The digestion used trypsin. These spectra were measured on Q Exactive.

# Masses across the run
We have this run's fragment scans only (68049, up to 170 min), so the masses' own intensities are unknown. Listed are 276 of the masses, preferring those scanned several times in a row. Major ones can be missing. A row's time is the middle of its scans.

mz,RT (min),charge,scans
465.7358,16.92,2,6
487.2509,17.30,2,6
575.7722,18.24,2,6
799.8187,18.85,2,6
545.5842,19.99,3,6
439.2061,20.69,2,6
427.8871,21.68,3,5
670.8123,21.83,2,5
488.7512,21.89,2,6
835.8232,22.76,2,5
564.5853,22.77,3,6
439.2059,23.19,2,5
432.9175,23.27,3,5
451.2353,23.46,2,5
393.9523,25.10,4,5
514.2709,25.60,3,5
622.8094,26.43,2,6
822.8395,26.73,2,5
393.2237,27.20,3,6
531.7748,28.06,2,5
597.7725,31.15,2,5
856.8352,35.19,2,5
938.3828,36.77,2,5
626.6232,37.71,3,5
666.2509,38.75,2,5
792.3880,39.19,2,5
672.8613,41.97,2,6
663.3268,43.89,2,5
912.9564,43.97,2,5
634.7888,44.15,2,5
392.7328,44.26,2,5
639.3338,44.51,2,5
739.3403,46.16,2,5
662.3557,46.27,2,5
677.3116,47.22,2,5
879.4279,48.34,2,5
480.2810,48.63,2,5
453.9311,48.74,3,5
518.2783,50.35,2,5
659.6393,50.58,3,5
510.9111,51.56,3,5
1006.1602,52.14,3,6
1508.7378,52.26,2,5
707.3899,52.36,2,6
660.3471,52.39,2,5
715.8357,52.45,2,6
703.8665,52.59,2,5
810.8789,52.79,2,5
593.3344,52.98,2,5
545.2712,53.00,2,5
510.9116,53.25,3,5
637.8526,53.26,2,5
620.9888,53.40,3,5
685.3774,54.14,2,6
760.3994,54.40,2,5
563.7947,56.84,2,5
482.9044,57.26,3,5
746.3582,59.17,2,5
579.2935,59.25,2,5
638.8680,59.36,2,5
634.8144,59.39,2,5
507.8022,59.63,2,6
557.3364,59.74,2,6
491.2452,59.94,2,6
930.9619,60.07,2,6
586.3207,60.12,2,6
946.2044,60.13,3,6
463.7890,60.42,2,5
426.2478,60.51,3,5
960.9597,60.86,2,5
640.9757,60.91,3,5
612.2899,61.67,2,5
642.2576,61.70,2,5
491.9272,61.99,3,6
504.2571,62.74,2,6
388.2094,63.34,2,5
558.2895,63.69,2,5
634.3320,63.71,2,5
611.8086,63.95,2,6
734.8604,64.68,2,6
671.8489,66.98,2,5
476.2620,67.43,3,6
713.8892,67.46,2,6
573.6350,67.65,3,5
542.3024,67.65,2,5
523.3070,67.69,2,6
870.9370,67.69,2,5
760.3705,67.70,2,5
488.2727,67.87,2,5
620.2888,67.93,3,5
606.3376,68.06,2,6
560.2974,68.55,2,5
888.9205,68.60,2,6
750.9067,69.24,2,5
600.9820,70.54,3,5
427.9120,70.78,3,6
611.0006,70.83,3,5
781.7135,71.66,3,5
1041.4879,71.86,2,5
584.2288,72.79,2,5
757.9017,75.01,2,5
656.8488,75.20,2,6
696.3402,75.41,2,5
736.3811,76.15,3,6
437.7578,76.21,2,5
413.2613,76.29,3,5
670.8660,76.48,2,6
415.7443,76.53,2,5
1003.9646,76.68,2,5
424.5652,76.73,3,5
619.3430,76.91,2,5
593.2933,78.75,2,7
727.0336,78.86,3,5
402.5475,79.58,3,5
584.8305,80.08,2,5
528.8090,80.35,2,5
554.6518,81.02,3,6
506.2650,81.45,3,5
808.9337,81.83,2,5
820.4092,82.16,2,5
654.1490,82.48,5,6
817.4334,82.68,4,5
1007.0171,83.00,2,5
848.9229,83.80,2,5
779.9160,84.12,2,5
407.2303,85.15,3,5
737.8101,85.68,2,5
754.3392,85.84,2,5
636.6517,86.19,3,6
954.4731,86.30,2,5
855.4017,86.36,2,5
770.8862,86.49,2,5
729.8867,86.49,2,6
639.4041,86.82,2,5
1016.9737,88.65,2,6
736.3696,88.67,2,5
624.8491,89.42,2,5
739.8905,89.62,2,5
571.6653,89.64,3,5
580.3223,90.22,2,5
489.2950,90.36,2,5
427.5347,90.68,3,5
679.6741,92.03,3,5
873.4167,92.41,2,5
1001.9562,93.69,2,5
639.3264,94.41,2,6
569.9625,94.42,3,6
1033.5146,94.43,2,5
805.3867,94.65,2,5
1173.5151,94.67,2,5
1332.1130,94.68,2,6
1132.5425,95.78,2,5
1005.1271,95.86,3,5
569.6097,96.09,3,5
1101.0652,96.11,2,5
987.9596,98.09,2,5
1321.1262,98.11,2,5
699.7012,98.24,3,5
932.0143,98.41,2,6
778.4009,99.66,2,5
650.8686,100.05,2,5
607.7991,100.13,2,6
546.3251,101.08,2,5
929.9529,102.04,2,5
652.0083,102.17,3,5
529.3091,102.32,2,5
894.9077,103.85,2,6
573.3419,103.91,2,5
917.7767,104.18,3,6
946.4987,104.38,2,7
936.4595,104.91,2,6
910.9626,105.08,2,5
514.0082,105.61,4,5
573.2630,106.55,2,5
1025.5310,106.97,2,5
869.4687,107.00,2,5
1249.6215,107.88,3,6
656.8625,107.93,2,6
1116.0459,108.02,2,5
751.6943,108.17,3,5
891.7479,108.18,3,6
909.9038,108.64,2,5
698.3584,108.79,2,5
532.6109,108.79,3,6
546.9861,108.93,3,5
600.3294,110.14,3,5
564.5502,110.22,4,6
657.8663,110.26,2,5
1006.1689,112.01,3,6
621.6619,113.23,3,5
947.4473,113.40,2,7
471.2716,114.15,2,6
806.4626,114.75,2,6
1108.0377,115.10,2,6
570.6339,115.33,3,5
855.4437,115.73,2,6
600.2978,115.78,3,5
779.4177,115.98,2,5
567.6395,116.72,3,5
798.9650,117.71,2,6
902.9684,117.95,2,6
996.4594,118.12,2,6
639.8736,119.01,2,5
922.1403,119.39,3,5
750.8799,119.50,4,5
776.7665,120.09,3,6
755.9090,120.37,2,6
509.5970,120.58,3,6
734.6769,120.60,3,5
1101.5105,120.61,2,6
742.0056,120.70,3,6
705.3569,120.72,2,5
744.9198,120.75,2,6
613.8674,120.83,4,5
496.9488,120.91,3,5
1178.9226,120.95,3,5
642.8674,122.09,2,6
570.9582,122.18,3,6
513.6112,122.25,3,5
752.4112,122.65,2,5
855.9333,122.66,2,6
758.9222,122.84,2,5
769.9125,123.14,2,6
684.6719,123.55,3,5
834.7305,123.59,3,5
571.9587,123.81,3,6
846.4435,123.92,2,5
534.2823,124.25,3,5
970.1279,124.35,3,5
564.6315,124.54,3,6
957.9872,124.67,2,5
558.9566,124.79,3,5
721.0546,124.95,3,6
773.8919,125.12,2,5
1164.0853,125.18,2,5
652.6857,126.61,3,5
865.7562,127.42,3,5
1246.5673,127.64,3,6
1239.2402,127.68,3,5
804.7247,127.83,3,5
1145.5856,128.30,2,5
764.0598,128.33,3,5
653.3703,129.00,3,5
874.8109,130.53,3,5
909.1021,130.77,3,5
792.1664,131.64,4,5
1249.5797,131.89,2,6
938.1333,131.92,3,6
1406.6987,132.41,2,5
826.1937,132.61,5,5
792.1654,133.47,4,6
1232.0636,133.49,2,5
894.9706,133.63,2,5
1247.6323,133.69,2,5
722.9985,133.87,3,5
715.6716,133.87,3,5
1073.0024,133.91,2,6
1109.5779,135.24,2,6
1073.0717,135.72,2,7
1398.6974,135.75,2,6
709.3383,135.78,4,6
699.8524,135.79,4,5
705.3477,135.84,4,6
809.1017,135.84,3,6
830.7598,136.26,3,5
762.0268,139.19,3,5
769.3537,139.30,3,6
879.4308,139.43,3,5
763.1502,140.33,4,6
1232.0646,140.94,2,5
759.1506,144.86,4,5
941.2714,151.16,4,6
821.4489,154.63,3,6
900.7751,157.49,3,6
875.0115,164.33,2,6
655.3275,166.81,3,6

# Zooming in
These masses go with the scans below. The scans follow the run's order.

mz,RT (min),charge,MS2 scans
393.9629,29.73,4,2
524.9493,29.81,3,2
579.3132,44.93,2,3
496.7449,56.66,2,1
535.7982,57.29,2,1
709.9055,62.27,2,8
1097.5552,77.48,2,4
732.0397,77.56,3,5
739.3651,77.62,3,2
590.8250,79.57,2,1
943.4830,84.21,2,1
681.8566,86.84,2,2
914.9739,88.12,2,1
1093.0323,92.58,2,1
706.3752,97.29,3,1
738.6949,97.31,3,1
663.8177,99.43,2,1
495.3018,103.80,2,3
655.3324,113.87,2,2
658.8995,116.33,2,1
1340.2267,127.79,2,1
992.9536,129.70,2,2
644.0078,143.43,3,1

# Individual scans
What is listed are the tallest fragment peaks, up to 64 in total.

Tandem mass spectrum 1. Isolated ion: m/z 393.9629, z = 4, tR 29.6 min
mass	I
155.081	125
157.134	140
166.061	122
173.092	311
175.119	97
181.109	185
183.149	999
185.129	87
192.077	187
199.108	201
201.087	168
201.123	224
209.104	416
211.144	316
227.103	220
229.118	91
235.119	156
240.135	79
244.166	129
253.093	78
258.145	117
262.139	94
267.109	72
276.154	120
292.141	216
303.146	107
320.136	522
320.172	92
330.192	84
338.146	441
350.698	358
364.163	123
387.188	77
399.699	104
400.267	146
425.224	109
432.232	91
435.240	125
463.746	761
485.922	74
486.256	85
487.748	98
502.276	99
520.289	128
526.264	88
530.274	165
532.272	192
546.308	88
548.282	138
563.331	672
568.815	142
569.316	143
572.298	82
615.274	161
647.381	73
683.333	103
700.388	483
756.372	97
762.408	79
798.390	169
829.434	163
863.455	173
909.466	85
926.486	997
Match: VEAHPIPEHYRPK
Assignment confidence: 99%
Ions assigned:
a2: 201.123
b2: 229.118
y2: 244.166
int. EAH-H2O: 320.136
int. EAH: 338.146
y5²⁺: 350.698
int. PEH: 364.163
y3: 400.267
y7²⁺: 463.746
y8²⁺: 520.289
y4-NH3: 546.308
y4: 563.331
y9²⁺: 568.815
y9²⁺ 13C: 569.316
y5: 700.388
y6: 829.434
y7-NH3: 909.466
y7: 926.486

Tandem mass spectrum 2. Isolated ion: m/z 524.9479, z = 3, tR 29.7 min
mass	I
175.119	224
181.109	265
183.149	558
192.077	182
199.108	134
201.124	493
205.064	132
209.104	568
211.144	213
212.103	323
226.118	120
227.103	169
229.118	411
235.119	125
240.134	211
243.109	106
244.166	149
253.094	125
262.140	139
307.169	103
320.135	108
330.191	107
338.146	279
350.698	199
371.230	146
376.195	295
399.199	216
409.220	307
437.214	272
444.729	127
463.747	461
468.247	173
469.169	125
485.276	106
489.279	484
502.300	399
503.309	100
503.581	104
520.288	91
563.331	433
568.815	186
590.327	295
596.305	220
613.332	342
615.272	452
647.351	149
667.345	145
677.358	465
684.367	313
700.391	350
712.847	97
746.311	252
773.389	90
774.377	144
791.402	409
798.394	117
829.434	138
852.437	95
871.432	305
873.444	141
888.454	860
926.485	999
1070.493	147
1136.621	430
The same neutral mass as scan 1, at another charge and at about the same time. Shared peaks include that scan's y4, y5, y5²⁺, y6, y7, y7²⁺, y8²⁺ and y9²⁺.
Match: VEAHPIPEHYRPK
Assignment confidence: 99%
Ions assigned:
a2: 201.124
b2: 229.118
y2: 244.166
int. EAH-H2O: 320.135
int. EAH: 338.146
y5²⁺: 350.698
a4: 409.220
b4: 437.214
y7²⁺: 463.747
y8²⁺: 520.288
y4: 563.331
y9²⁺: 568.815
b6: 647.351
y5: 700.391
y6: 829.434
b8: 873.444
y7: 926.485
y9: 1136.621

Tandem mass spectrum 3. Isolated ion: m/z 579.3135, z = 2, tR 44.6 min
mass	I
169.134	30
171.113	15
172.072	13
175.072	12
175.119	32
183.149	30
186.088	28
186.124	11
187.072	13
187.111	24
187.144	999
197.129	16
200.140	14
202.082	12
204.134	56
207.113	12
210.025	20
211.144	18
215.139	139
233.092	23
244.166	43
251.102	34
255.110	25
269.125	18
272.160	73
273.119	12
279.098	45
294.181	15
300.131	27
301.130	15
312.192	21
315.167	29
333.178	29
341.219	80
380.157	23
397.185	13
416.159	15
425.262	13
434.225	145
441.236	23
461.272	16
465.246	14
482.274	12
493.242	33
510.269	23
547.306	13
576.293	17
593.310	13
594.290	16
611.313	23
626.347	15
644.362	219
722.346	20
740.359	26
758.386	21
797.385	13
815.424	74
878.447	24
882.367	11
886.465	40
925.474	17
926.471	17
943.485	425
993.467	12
Match: unidentified

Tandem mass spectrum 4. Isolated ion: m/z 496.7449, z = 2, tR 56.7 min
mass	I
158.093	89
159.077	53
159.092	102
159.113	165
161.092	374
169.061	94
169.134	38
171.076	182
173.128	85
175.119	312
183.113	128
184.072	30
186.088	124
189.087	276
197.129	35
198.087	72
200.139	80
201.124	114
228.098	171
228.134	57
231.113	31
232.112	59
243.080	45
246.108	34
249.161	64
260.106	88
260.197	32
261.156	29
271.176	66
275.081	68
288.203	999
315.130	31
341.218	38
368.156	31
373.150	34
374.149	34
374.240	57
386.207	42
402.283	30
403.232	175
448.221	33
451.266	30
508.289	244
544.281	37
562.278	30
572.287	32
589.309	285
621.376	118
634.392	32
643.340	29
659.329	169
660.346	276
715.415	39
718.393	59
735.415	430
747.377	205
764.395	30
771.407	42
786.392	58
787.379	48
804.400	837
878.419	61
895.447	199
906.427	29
Match: STGSAWDLR
Assignment confidence: 99%
Ions assigned:
y1-NH3: 158.093
int. TG: 159.077
imm. W: 159.092
a2: 161.092
b2-H2O: 171.076
y1: 175.119
b2: 189.087
b3-H2O: 228.098
b3: 246.108
y2-NH3: 271.176
y2: 288.203
b4-H2O: 315.130
int. AWD: 373.150
y3-NH3: 386.207
y3: 403.232
y4-NH3: 572.287
y4: 589.309
y5: 660.346
y6: 747.377
y7-H2O: 786.392
y7-NH3: 787.379
y7: 804.400

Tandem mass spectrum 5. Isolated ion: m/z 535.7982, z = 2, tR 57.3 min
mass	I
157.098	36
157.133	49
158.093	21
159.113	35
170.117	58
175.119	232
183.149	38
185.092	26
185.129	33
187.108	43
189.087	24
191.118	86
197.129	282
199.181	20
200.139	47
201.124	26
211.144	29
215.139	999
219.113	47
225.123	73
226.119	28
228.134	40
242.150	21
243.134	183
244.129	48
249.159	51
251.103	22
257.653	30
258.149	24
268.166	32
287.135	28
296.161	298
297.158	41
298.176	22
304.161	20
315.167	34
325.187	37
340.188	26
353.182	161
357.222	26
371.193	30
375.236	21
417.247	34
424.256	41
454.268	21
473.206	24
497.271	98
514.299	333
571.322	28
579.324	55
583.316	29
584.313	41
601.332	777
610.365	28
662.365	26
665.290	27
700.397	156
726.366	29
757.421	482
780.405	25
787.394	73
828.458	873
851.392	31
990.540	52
Match: EIAGVSPLER
Assignment confidence: 99%
Ions assigned:
int. GV: 157.098
int. IA-CO: 157.133
y1-NH3: 158.093
int. VS-CO: 159.113
y1: 175.119
int. PL-CO: 183.149
int. SP: 185.092
int. IA: 185.129
int. VS: 187.108
int. PL: 211.144
a2: 215.139
b2-H2O: 225.123
int. GVS-H2O: 226.119
int. AGV: 228.134
int. IAG: 242.150
b2: 243.134
int. GVS: 244.129
y2-NH3: 287.135
b3-H2O: 296.161
int. SPL: 298.176
y2: 304.161
int. AGVS: 315.167
int. PLE: 340.188
b4-H2O: 353.182
b4: 371.193
y3: 417.247
y4-NH3: 497.271
y4: 514.299
y5-H2O: 583.316
y5: 601.332
y6: 700.397
y7: 757.421
y8: 828.458

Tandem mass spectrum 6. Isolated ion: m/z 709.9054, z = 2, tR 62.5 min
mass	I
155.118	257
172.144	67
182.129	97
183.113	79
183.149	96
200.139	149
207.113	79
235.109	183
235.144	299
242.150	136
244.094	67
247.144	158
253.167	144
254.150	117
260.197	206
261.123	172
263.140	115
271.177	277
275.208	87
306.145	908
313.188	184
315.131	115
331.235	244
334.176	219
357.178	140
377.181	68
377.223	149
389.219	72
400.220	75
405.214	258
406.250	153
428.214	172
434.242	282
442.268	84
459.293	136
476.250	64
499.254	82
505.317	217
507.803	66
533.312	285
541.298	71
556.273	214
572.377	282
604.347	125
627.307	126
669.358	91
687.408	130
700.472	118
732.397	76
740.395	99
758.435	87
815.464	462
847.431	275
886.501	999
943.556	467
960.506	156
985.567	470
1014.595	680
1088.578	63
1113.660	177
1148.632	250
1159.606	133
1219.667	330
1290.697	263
Match: KAAYVAGADLQALK
Assignment confidence: 99%
Ions assigned:
a2: 172.144
b2-H2O: 182.129
b2-NH3: 183.113
b2: 200.139
int. AY-CO: 207.113
int. AY: 235.109
int. YV-CO: 235.144
int. LQ: 242.150
int. GAD: 244.094
b3-H2O: 253.167
b3-NH3: 254.150
y2: 260.197
int. YV: 263.140
b3: 271.177
int. AAY: 306.145
int. LQA: 313.188
int. AGAD: 315.131
y3: 331.235
int. AYV: 334.176
int. DLQ: 357.178
int. AAYV: 405.214
int. ADLQ: 428.214
b4: 434.242
y4-NH3: 442.268
y4: 459.293
a5: 505.317
b5: 533.312
y5: 572.377
b6: 604.347
y6: 687.408
b8: 732.397
y7: 758.435
y8: 815.464
b9: 847.431
y9: 886.501
b10: 960.506
y10: 985.567
b11: 1088.578
y11: 1148.632
b12: 1159.606
y12: 1219.667
y13: 1290.697

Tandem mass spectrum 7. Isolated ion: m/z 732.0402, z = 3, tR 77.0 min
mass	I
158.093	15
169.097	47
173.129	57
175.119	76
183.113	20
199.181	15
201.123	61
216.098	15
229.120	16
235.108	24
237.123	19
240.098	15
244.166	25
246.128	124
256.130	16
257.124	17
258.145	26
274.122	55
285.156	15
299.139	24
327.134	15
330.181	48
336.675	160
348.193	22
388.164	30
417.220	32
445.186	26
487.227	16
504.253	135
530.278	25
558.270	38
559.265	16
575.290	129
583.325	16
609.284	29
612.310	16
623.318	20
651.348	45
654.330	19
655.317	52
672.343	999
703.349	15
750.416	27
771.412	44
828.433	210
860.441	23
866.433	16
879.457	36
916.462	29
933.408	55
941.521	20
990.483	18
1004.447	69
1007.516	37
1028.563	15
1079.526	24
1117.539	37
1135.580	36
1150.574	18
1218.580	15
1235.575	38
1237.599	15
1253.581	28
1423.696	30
Match: C[+57.0215]LNGLKETYSSLGVPASGNAR
Assignment confidence: 99%
Ions assigned:
y1-NH3: 158.093
int. PA: 169.097
int. SL-CO: 173.129
y1: 175.119
int. SL-H2O: 183.113
int. SL: 201.123
int. ASG: 216.098
a2: 246.128
int. PAS: 256.130
int. KE: 258.145
b2: 274.122
int. LNG: 285.156
y7²⁺: 336.675
b3: 388.164
y4: 417.220
b4: 445.186
y5-NH3: 487.227
y5: 504.253
a5: 530.278
b5: 558.270
y6: 575.290
y7-H2O: 654.330
y7-NH3: 655.317
y7: 672.343
b13-H2O²⁺: 703.349
y8: 771.412
y9: 828.433
b8: 916.462
y10: 941.521
y11: 1028.563
b9: 1079.526
b11-H2O: 1235.575
b11: 1253.581
b13: 1423.696

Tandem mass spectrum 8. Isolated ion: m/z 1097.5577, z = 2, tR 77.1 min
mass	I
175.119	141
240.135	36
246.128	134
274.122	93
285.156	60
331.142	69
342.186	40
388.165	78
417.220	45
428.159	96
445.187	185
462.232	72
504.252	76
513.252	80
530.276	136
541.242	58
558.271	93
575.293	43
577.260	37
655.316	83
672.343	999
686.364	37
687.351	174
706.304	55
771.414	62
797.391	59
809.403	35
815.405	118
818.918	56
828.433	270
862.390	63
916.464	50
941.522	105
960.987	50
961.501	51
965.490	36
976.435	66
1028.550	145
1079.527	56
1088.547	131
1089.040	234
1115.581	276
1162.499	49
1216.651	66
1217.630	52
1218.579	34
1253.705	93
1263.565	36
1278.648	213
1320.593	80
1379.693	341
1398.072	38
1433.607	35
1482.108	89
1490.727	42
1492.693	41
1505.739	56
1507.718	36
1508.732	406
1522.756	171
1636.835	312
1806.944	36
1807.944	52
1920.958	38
Same neutral mass as scan 7, at another charge and at about the same time. The peaks in common include scan 7's y4, y5, y6, y7, y8, y9, y10 and y11.
Match: C[+57.0215]LNGLKETYSSLGVPASGNAR
Assignment confidence: 99%
Ions assigned:
y1: 175.119
a2: 246.128
b2: 274.122
int. LNG: 285.156
b3: 388.165
y4: 417.220
b4-NH3: 428.159
b4: 445.187
y5: 504.252
a5: 530.276
b5-NH3: 541.242
b5: 558.271
y6: 575.293
y7-NH3: 655.316
y7: 672.343
b6: 686.364
y8: 771.414
b7-H2O: 797.391
b7: 815.405
y16²⁺: 818.918
y9: 828.433
b8: 916.464
y10: 941.522
y19²⁺: 960.987
y11: 1028.550
b9: 1079.527
prec-H2O²⁺: 1088.547
prec-NH3²⁺: 1089.040
y12: 1115.581
y13: 1278.648
y14: 1379.693
y15-H2O: 1490.727
b14-NH3: 1505.739
y15: 1508.732
b14: 1522.756
y16: 1636.835
y18: 1806.944
y18 13C: 1807.944

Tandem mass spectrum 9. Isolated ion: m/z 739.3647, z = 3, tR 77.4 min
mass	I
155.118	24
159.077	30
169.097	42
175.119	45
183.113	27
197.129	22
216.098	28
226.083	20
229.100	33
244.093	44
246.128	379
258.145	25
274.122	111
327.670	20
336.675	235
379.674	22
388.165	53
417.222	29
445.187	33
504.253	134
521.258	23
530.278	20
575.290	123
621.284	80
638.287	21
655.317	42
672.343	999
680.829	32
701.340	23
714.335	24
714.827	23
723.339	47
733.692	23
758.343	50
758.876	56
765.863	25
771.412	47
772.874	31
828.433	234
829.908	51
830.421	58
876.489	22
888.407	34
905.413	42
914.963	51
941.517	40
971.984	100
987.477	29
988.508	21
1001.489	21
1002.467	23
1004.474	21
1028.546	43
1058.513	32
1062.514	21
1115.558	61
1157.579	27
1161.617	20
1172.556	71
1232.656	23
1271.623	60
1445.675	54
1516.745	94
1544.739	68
Against scan 8, the neutral mass is about 21.97 Da heavier. Recurring here: scan 8's y4, y5, y6, y7, y8, y9, y10 and y11. Moved by the same mass, divided by the ion's charge: scan 8's b14 to 1544.739, y16²⁺ to 829.908, y19²⁺ to 971.984.
Match: C[+57.0215]LNGLKETYSSLGVPASGNAR with a sodium ion in place of a proton (+21.982 Da); the site is not settled
Assignment confidence: 90%
Ions assigned:
int. AS: 159.077
int. PA: 169.097
y1: 175.119
int. VP: 197.129
int. ASG: 216.098
a2: 246.128
int. SLG: 258.145
b2: 274.122
y7-H2O²⁺: 327.670
y7²⁺: 336.675
b3: 388.165
y4: 417.222
b4: 445.187
y5: 504.253
y6: 575.290
b11²⁺: 638.287
y7-NH3: 655.317
y7: 672.343
b13-H2O²⁺: 714.335
b13-NH3²⁺: 714.827
b13²⁺: 723.339
prec-NH3³⁺: 733.692
y15²⁺: 765.863
y8: 771.412
b14²⁺: 772.874
y9: 828.433
y16²⁺: 829.908
y18²⁺: 914.963
y10: 941.517
y19²⁺: 971.984
y11: 1028.546
b13: 1445.675
a14: 1516.745
b14: 1544.739

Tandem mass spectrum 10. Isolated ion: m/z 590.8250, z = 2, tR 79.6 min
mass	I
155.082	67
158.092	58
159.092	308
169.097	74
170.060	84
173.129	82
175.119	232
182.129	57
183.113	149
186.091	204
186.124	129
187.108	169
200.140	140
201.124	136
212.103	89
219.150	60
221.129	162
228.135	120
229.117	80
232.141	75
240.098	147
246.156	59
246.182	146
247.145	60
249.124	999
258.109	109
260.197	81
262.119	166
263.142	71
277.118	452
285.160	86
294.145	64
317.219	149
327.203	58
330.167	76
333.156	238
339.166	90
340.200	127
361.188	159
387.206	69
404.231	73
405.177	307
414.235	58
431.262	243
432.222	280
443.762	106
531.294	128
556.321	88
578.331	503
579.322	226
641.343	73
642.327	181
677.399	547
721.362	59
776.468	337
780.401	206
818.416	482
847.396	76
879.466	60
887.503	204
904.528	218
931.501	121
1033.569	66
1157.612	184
Match: FEQVVFNAVK
Assignment confidence: 99%
Ions assigned:
int. QV-CO: 200.140
int. VF-CO: 219.150
int. QV: 228.135
int. EQ-H2O: 240.098
y2: 246.182
int. VF: 247.145
a2: 249.124
int. EQ: 258.109
int. FN: 262.119
b2: 277.118
y3: 317.219
int. QVV: 327.203
int. FNA: 333.156
int. VFN: 361.188
b3: 405.177
y4-NH3: 414.235
y4: 431.262
int. VFNA: 432.222
y5: 578.331
y6: 677.399
y7: 776.468
b7-NH3: 847.396
y8-NH3: 887.503
y8: 904.528
y9: 1033.569

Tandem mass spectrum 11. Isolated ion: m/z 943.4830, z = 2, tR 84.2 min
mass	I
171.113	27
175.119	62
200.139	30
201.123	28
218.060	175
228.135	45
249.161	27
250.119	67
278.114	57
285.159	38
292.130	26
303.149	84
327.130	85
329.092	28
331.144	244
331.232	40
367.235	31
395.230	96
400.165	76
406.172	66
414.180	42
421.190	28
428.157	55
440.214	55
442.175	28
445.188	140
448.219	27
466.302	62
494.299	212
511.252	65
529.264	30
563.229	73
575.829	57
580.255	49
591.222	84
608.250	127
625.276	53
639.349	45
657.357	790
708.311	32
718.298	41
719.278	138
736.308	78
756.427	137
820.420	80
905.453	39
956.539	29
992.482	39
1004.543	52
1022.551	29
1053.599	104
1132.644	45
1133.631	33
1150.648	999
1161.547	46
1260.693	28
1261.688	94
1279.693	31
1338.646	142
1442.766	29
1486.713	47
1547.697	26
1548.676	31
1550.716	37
Match: C[+57.0215]GINYQPPTVVPGGDLAK
Assignment confidence: 99%
Ions assigned:
int. GI: 171.113
y2-H2O: 200.139
y2-NH3: 201.123
b2: 218.060
int. IN: 228.135
int. NY-CO: 250.119
int. NY: 278.114
int. YQ: 292.130
a3: 303.149
int. PGGD: 327.130
b3: 331.144
y3: 331.232
int. PPTV: 395.230
int. NYQ: 406.172
b4-NH3: 428.157
int. PGGDL: 440.214
b4: 445.188
int. GINY: 448.219
int. PPTVV: 494.299
int. PGGDLA: 511.252
y12²⁺: 575.829
a5: 580.255
b5-NH3: 591.222
b5: 608.250
y7-H2O: 639.349
y7: 657.357
a6: 708.311
b6-H2O: 718.298
b6-NH3: 719.278
b6: 736.308
y8: 756.427
y10: 956.539
y11: 1053.599
y12-H2O: 1132.644
y12-NH3: 1133.631
y12: 1150.648
y13-H2O: 1260.693
y13-NH3: 1261.688

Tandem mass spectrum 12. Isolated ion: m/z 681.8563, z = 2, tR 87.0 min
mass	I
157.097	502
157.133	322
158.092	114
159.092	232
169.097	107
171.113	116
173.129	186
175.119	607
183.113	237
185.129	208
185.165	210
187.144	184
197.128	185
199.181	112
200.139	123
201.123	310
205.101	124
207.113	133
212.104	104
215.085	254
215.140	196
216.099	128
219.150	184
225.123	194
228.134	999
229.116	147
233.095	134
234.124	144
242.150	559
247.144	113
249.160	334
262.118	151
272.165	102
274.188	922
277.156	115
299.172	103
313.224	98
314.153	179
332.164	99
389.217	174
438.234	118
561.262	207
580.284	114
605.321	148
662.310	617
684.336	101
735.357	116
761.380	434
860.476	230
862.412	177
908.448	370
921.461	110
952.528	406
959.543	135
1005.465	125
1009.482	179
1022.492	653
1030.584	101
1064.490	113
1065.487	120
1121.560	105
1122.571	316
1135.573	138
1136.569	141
Match: GVAINFVTGDDVR
Assignment confidence: 99%
Ions assigned:
b2: 157.097
int. AI-CO: 157.133
y1-NH3: 158.092
int. VA: 171.113
int. VT-CO: 173.129
y1: 175.119
int. VT-H2O: 183.113
int. AI: 185.129
a3: 200.139
int. VT: 201.123
int. FV-CO: 219.150
b3: 228.134
int. NF-CO: 234.124
int. FV: 247.144
int. NF: 262.118
y2: 274.188
int. AIN: 299.172
y3: 389.217
b5-NH3: 438.234
y5: 561.262
y6: 662.310
y7: 761.380
y8: 908.448
y9-NH3: 1005.465
y9: 1022.492
y10: 1135.573
y10 13C: 1136.569

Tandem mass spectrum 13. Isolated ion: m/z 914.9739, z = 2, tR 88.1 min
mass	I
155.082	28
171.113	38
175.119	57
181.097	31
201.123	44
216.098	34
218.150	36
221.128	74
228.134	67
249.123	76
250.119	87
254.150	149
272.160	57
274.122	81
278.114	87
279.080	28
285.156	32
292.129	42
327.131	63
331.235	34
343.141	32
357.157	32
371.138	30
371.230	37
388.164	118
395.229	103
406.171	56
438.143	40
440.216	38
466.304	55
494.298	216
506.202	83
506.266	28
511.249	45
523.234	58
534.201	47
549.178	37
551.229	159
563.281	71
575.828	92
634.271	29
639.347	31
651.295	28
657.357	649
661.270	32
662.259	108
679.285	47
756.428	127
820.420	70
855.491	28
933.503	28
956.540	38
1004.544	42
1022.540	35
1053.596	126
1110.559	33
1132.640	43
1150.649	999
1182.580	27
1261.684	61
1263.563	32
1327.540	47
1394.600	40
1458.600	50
Against scan 11, this peptide measures about 57.02 Da lighter. Recurring here: scan 11's y3, y7, y8, y10, y11, y12 and y12²⁺. Shifted by that mass: that scan's b3 to 274.122, b4 to 388.164, b5 to 551.229, b6 to 679.285.
Match: CGINYQPPTVVPGGDLAK
Assignment confidence: 99%
Ions assigned:
int. PG: 155.082
int. GI: 171.113
y2-NH3: 201.123
y2: 218.150
int. IN: 228.134
int. NY-CO: 250.119
int. VPG: 254.150
b3: 274.122
int. NY: 278.114
int. GIN: 285.156
int. YQ: 292.129
int. PGGD: 327.131
y3: 331.235
b4-NH3: 371.138
b4: 388.164
int. PPTV: 395.229
int. NYQ: 406.171
int. PGGDL: 440.216
int. PPTVV: 494.298
int. PGGDLA: 511.249
a5: 523.234
b5-NH3: 534.201
b5: 551.229
y12²⁺: 575.828
y7-H2O: 639.347
a6: 651.295
y7: 657.357
b6-NH3: 662.259
b6: 679.285
y8: 756.428
y9: 855.491
y10: 956.540
y11: 1053.596
y12-H2O: 1132.640
y12: 1150.649
y13-NH3: 1261.684

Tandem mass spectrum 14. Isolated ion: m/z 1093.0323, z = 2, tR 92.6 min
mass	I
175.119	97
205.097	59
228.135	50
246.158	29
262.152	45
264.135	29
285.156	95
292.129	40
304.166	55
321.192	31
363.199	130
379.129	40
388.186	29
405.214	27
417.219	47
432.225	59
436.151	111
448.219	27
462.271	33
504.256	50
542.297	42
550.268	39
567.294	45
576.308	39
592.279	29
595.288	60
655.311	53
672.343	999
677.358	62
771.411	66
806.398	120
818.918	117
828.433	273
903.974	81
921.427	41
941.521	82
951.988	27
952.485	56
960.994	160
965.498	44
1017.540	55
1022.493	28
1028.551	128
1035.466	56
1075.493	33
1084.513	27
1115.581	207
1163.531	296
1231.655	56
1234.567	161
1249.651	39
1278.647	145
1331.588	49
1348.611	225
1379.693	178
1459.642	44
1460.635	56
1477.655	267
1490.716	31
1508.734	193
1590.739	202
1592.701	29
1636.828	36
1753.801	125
Against scan 7, the neutral mass is about 9.05 Da lighter. Shared peaks include scan 7's y1, y4, y5, y7, y8, y9, y10 and y11.
Match: C[+47.9847]LNGLKETYSSLGVPASGNAR
Assignment confidence: 90%
Ions assigned:
y1: 175.119
int. LN: 228.135
y2: 246.158
int. LNG: 285.156
b3: 379.129
y4: 417.219
b4: 436.151
y5: 504.256
y7-NH3: 655.311
y7: 672.343
y8: 771.411
y16²⁺: 818.918
y9: 828.433
y18²⁺: 903.974
y10: 941.521
y19-H2O²⁺: 951.988
y19-NH3²⁺: 952.485
y19²⁺: 960.994
y20²⁺: 1017.540
y11: 1028.551
prec-NH3²⁺: 1084.513
y12: 1115.581
y13: 1278.647
y14: 1379.693
y15-H2O: 1490.716
y15: 1508.734
y16: 1636.828

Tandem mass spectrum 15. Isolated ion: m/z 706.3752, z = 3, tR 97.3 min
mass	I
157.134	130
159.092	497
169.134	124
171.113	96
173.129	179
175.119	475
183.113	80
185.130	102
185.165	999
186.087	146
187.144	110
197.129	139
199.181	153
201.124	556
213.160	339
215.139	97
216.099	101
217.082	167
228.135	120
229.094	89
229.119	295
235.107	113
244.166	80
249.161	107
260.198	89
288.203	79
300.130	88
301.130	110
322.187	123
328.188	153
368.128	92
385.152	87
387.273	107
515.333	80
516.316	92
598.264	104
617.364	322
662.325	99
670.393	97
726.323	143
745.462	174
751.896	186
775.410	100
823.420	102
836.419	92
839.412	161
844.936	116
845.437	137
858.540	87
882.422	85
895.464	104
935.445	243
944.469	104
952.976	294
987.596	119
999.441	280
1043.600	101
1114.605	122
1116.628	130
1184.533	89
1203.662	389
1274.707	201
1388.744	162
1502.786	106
Match: VIDTWNNASEELK[+14.0157]TE[+14.0157]VIK
Assignment confidence: 70%
Other possibilities: VIDTWNNASEE[+14.0157]LKTE[+14.0157]VIK - 5%; VIDTWNNASEE[+14.0157]LK[+14.0157]TEVIK - 5%
Ions assigned for the leading candidate:
imm. W: 159.092
a2: 185.165
b2: 213.160
y2: 260.198
b3: 328.188
y6: 745.462
y13²⁺: 751.896
y14-NH3²⁺: 836.419
y14²⁺: 844.936
y14²⁺ 13C: 845.437
y15²⁺: 895.464
y16-NH3²⁺: 944.469
y16²⁺: 952.976
y8: 987.596
y9: 1116.628
y10: 1203.662
y11: 1274.707
y12: 1388.744
y13: 1502.786

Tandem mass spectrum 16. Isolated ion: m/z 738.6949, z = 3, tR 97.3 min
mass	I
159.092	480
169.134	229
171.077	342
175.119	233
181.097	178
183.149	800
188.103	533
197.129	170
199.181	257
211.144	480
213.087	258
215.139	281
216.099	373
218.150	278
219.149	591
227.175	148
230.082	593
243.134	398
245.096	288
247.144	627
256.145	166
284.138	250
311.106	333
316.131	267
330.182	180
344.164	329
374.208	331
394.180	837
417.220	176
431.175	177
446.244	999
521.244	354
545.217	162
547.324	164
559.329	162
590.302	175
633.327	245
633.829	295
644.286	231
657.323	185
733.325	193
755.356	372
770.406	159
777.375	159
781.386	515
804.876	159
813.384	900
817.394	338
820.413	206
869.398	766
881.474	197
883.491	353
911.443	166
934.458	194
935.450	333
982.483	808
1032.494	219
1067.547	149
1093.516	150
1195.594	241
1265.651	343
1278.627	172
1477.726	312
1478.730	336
Match: N[+0.9840]VPIYM[+15.9949]PDPTWANHLPMAK picked at isotope +2
Assignment confidence: 65%
Other possibilities: NVPIYM[+15.9949]PDPTWANHLPMAK picked at isotope +3 - 15%
Ions assigned for the leading candidate:
imm. W: 159.092
y2: 218.150
y4: 446.244
y5: 559.329
y11²⁺: 633.327
y11²⁺ 13C: 633.829
y8: 881.474
y9: 1067.547
y11: 1265.651
y13: 1477.726
y13 13C: 1478.730

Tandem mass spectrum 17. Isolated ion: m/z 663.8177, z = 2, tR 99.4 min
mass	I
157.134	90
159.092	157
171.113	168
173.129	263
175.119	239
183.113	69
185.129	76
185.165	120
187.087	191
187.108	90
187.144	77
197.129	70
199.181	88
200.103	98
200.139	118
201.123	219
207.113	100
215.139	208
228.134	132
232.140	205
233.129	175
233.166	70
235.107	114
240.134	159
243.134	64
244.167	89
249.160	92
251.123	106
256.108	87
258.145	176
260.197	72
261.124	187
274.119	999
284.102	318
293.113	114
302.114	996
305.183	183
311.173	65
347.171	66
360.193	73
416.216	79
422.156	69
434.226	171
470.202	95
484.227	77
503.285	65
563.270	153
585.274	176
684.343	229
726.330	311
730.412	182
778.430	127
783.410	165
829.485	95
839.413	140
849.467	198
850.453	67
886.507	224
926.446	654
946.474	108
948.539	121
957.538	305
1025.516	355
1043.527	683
Match: DWVSIYEESAK
Assignment confidence: 99%
Ions assigned:
imm. W: 159.092
int. VS: 187.108
y2-H2O: 200.139
y2-NH3: 201.123
a2: 274.119
b2-H2O: 284.102
int. YE: 293.113
b2: 302.114
y3: 305.183
y4-H2O: 416.216
int. YEE: 422.156
y4: 434.226
b4-H2O: 470.202
y5: 563.270
y6: 726.330
y7: 839.413
y8: 926.446
y9: 1025.516

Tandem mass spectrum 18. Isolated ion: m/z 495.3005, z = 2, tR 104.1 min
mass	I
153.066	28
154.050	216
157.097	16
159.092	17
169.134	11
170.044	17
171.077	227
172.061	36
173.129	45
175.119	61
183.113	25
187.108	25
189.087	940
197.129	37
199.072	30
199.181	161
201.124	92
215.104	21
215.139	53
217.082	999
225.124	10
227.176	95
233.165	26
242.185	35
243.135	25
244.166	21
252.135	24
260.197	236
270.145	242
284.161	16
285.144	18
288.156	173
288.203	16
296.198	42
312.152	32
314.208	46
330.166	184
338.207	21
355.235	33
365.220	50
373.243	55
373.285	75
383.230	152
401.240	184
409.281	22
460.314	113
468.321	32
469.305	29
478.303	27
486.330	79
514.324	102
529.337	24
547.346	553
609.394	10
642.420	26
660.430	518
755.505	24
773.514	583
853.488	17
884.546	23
Match: SELLSSLLK
Assignment confidence: 99%
Ions assigned:
int. LS-CO: 173.129
int. LS-H2O: 183.113
a2: 189.087
b2-H2O: 199.072
int. LL-CO: 199.181
int. LS: 201.124
int. EL-CO: 215.139
b2: 217.082
int. EL-H2O: 225.124
int. LL: 227.176
y2-H2O: 242.185
int. EL: 243.135
y2: 260.197
int. LSS-H2O: 270.145
int. LSS: 288.156
int. LLS-H2O: 296.198
b3-H2O: 312.152
int. LLS: 314.208
b3: 330.166
y3: 373.285
int. LLSS: 401.240
y4: 460.314
y5-H2O: 529.337
y5: 547.346
y6-H2O: 642.420
y6: 660.430
y7-H2O: 755.505
y7: 773.514
y8-H2O: 884.546

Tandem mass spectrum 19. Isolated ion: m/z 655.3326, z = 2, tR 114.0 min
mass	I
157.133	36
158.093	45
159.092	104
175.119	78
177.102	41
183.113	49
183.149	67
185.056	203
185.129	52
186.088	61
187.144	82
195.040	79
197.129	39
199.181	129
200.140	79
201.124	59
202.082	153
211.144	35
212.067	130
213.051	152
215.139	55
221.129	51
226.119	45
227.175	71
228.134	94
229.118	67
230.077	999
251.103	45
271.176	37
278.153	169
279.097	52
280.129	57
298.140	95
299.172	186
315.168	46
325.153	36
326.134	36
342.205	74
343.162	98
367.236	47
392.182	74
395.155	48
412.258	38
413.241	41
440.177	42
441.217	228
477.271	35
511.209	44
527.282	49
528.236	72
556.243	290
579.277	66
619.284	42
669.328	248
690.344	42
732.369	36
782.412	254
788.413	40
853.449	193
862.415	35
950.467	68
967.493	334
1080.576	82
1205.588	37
Match: not identified

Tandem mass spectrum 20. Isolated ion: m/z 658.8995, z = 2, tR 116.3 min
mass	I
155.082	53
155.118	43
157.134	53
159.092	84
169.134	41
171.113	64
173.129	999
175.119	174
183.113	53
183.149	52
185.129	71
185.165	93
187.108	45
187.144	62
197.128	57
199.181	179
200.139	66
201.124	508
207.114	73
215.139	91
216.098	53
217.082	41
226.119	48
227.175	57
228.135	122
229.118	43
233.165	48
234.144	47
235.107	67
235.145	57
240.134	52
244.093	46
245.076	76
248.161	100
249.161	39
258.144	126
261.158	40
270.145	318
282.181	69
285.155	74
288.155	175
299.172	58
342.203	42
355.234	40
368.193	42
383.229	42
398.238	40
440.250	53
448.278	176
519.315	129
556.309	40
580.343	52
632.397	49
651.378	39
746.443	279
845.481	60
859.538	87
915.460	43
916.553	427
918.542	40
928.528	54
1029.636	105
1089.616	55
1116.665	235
Match: SLSLGLNLASITK
Assignment confidence: 99%
Ions assigned:
int. LA-CO: 157.134
int. LG: 171.113
a2: 173.129
b2-H2O: 183.113
int. LA: 185.129
int. IT-CO: 187.144
int. IT-H2O: 197.128
int. LN-CO: 200.139
b2: 201.124
int. IT: 215.139
int. LN: 228.135
int. SLG-H2O: 240.134
y2: 248.161
int. SLG: 258.144
b3-H2O: 270.145
int. GLN: 285.155
b3: 288.155
int. NLA: 299.172
b4-H2O: 383.229
int. LGLN: 398.238
b5-H2O: 440.250
y4: 448.278
y5: 519.315
y6: 632.397
y7: 746.443
y8: 859.538
y9: 916.553
y10: 1029.636
y11: 1116.665

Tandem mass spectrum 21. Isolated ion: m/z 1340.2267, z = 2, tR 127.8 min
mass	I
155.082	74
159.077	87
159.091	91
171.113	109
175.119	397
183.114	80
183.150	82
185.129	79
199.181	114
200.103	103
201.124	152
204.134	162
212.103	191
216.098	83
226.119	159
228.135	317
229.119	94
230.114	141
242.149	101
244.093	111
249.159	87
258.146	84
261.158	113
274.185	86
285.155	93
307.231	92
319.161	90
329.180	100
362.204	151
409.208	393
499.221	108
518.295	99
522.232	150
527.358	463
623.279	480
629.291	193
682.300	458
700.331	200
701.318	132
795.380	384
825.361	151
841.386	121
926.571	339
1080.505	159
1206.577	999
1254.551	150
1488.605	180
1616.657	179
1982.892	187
Match: unidentified

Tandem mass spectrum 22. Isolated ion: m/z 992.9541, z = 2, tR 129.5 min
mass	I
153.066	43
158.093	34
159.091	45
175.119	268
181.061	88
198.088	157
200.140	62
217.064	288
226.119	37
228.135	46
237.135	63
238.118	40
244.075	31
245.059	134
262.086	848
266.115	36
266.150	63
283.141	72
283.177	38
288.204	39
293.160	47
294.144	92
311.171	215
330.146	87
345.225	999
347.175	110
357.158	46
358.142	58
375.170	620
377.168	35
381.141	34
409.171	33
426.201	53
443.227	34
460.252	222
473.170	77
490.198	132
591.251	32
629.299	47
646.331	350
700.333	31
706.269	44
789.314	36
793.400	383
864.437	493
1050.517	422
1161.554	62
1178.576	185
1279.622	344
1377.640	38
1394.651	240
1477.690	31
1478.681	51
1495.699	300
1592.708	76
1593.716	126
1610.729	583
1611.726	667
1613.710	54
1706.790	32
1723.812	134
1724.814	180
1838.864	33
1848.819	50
Match: M[+15.9949]NIDTDTQWAFWD[+14.0157]GVR
Assignment confidence: 20%
Other possibilities: M[+15.9949]NIDTDTQWAFWDGVR[+14.0157] - 5%
Ions assigned for the leading candidate:
y1-NH3: 158.093
imm. W: 159.091
y1: 175.119
b2-CH4SO: 198.088
int. NI-CO: 200.140
int. NI: 228.135
b2-H2O: 244.075
b2-NH3: 245.059
b2: 262.086
b3-CH4SO: 311.171
a3: 347.175
b3-H2O: 357.158
b3-NH3: 358.142
b3: 375.170
b4-CH4SO: 426.201
y4-NH3: 443.227
y4: 460.252
b4-NH3: 473.170
b4: 490.198
b5: 591.251
y5-NH3: 629.299
y5: 646.331
b6: 706.269
b7-H2O: 789.314
y6: 793.400
y7: 864.437
y8: 1050.517
y9-NH3: 1161.554
y9: 1178.576
y10: 1279.622
y11: 1394.651
y12-H2O: 1477.690
y12-NH3: 1478.681
y12: 1495.699
y13-H2O: 1592.708
y13-H2O 13C: 1593.716
y13: 1610.729
y13 13C: 1611.726
y14-NH3: 1706.790
y14: 1723.812
y14 13C: 1724.814

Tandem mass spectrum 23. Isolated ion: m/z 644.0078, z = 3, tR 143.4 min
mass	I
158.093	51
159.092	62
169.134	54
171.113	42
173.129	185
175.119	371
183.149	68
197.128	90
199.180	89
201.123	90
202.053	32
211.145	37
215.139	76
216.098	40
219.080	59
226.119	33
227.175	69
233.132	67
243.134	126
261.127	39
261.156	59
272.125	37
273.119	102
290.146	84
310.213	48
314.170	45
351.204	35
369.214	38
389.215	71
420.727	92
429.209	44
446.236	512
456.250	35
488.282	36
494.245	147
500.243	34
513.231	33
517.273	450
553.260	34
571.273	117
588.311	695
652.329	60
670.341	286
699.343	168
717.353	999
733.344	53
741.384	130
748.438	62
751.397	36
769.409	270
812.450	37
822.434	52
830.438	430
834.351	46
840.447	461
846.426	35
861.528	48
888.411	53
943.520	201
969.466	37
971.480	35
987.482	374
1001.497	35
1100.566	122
Match: VPISASDVAM[+15.9949]LLEAAGVDR
Assignment confidence: 99%
Ions assigned:
y1-NH3: 158.093
a2: 169.134
int. VA: 171.113
int. IS-CO: 173.129
y1: 175.119
int. PI-CO: 183.149
b2: 197.128
int. LL-CO: 199.180
int. IS: 201.123
int. PI: 211.145
int. LE-CO: 215.139
int. AM[+15.9949]: 219.080
int. LL: 227.175
int. M[+15.9949]L-CO: 233.132
int. LE: 243.134
int. M[+15.9949]L: 261.127
int. EAA: 272.125
y2-NH3: 273.119
y2: 290.146
b3: 310.213
int. LEA: 314.170
int. PISA: 369.214
y3: 389.215
y4-NH3: 429.209
y4: 446.236
y5-NH3: 500.243
y5: 517.273
int. PISASD: 571.273
y6: 588.311
b7-H2O: 652.329
b7: 670.341
y7-H2O: 699.343
y7: 717.353
b8-H2O: 751.397
b8: 769.409
a9: 812.450
b9-H2O: 822.434
y8: 830.438
b9: 840.447
y9: 943.520
b10-H2O: 969.466
b10: 987.482
b11: 1100.566

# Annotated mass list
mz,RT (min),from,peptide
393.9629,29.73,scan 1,VEAHPIPEHYRPK
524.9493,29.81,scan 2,VEAHPIPEHYRPK
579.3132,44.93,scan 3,unlabelled
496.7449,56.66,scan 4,STGSAWDLR
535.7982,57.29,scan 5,EIAGVSPLER
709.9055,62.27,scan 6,KAAYVAGADLQALK
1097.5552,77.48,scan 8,C[+57.0215]LNGLKETYSSLGVPASGNAR
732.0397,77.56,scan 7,C[+57.0215]LNGLKETYSSLGVPASGNAR
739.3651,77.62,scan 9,C[+57.0215]LNGLKETYSSLGVPASGNAR with a sodium ion in place of a proton (+21.982 Da) (unlocalised)
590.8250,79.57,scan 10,FEQVVFNAVK
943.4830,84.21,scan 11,C[+57.0215]GINYQPPTVVPGGDLAK
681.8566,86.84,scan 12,GVAINFVTGDDVR
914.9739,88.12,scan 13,CGINYQPPTVVPGGDLAK
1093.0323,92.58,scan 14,C[+47.9847]LNGLKETYSSLGVPASGNAR
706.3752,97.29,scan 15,VIDTWNNASEELK[+14.0157]TE[+14.0157]VIK (site uncertain)
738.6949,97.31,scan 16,N[+0.9840]VPIYM[+15.9949]PDPTWANHLPMAK picked at isotope +2 (uncertain)
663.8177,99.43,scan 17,DWVSIYEESAK
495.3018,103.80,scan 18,SELLSSLLK
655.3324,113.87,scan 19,unlabelled
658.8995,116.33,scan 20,SLSLGLNLASITK
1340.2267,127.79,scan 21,unlabelled
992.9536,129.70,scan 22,M[+15.9949]NIDTDTQWAFWD[+14.0157]GVR (only a guess)
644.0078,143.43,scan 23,VPISASDVAM[+15.9949]LLEAAGVDR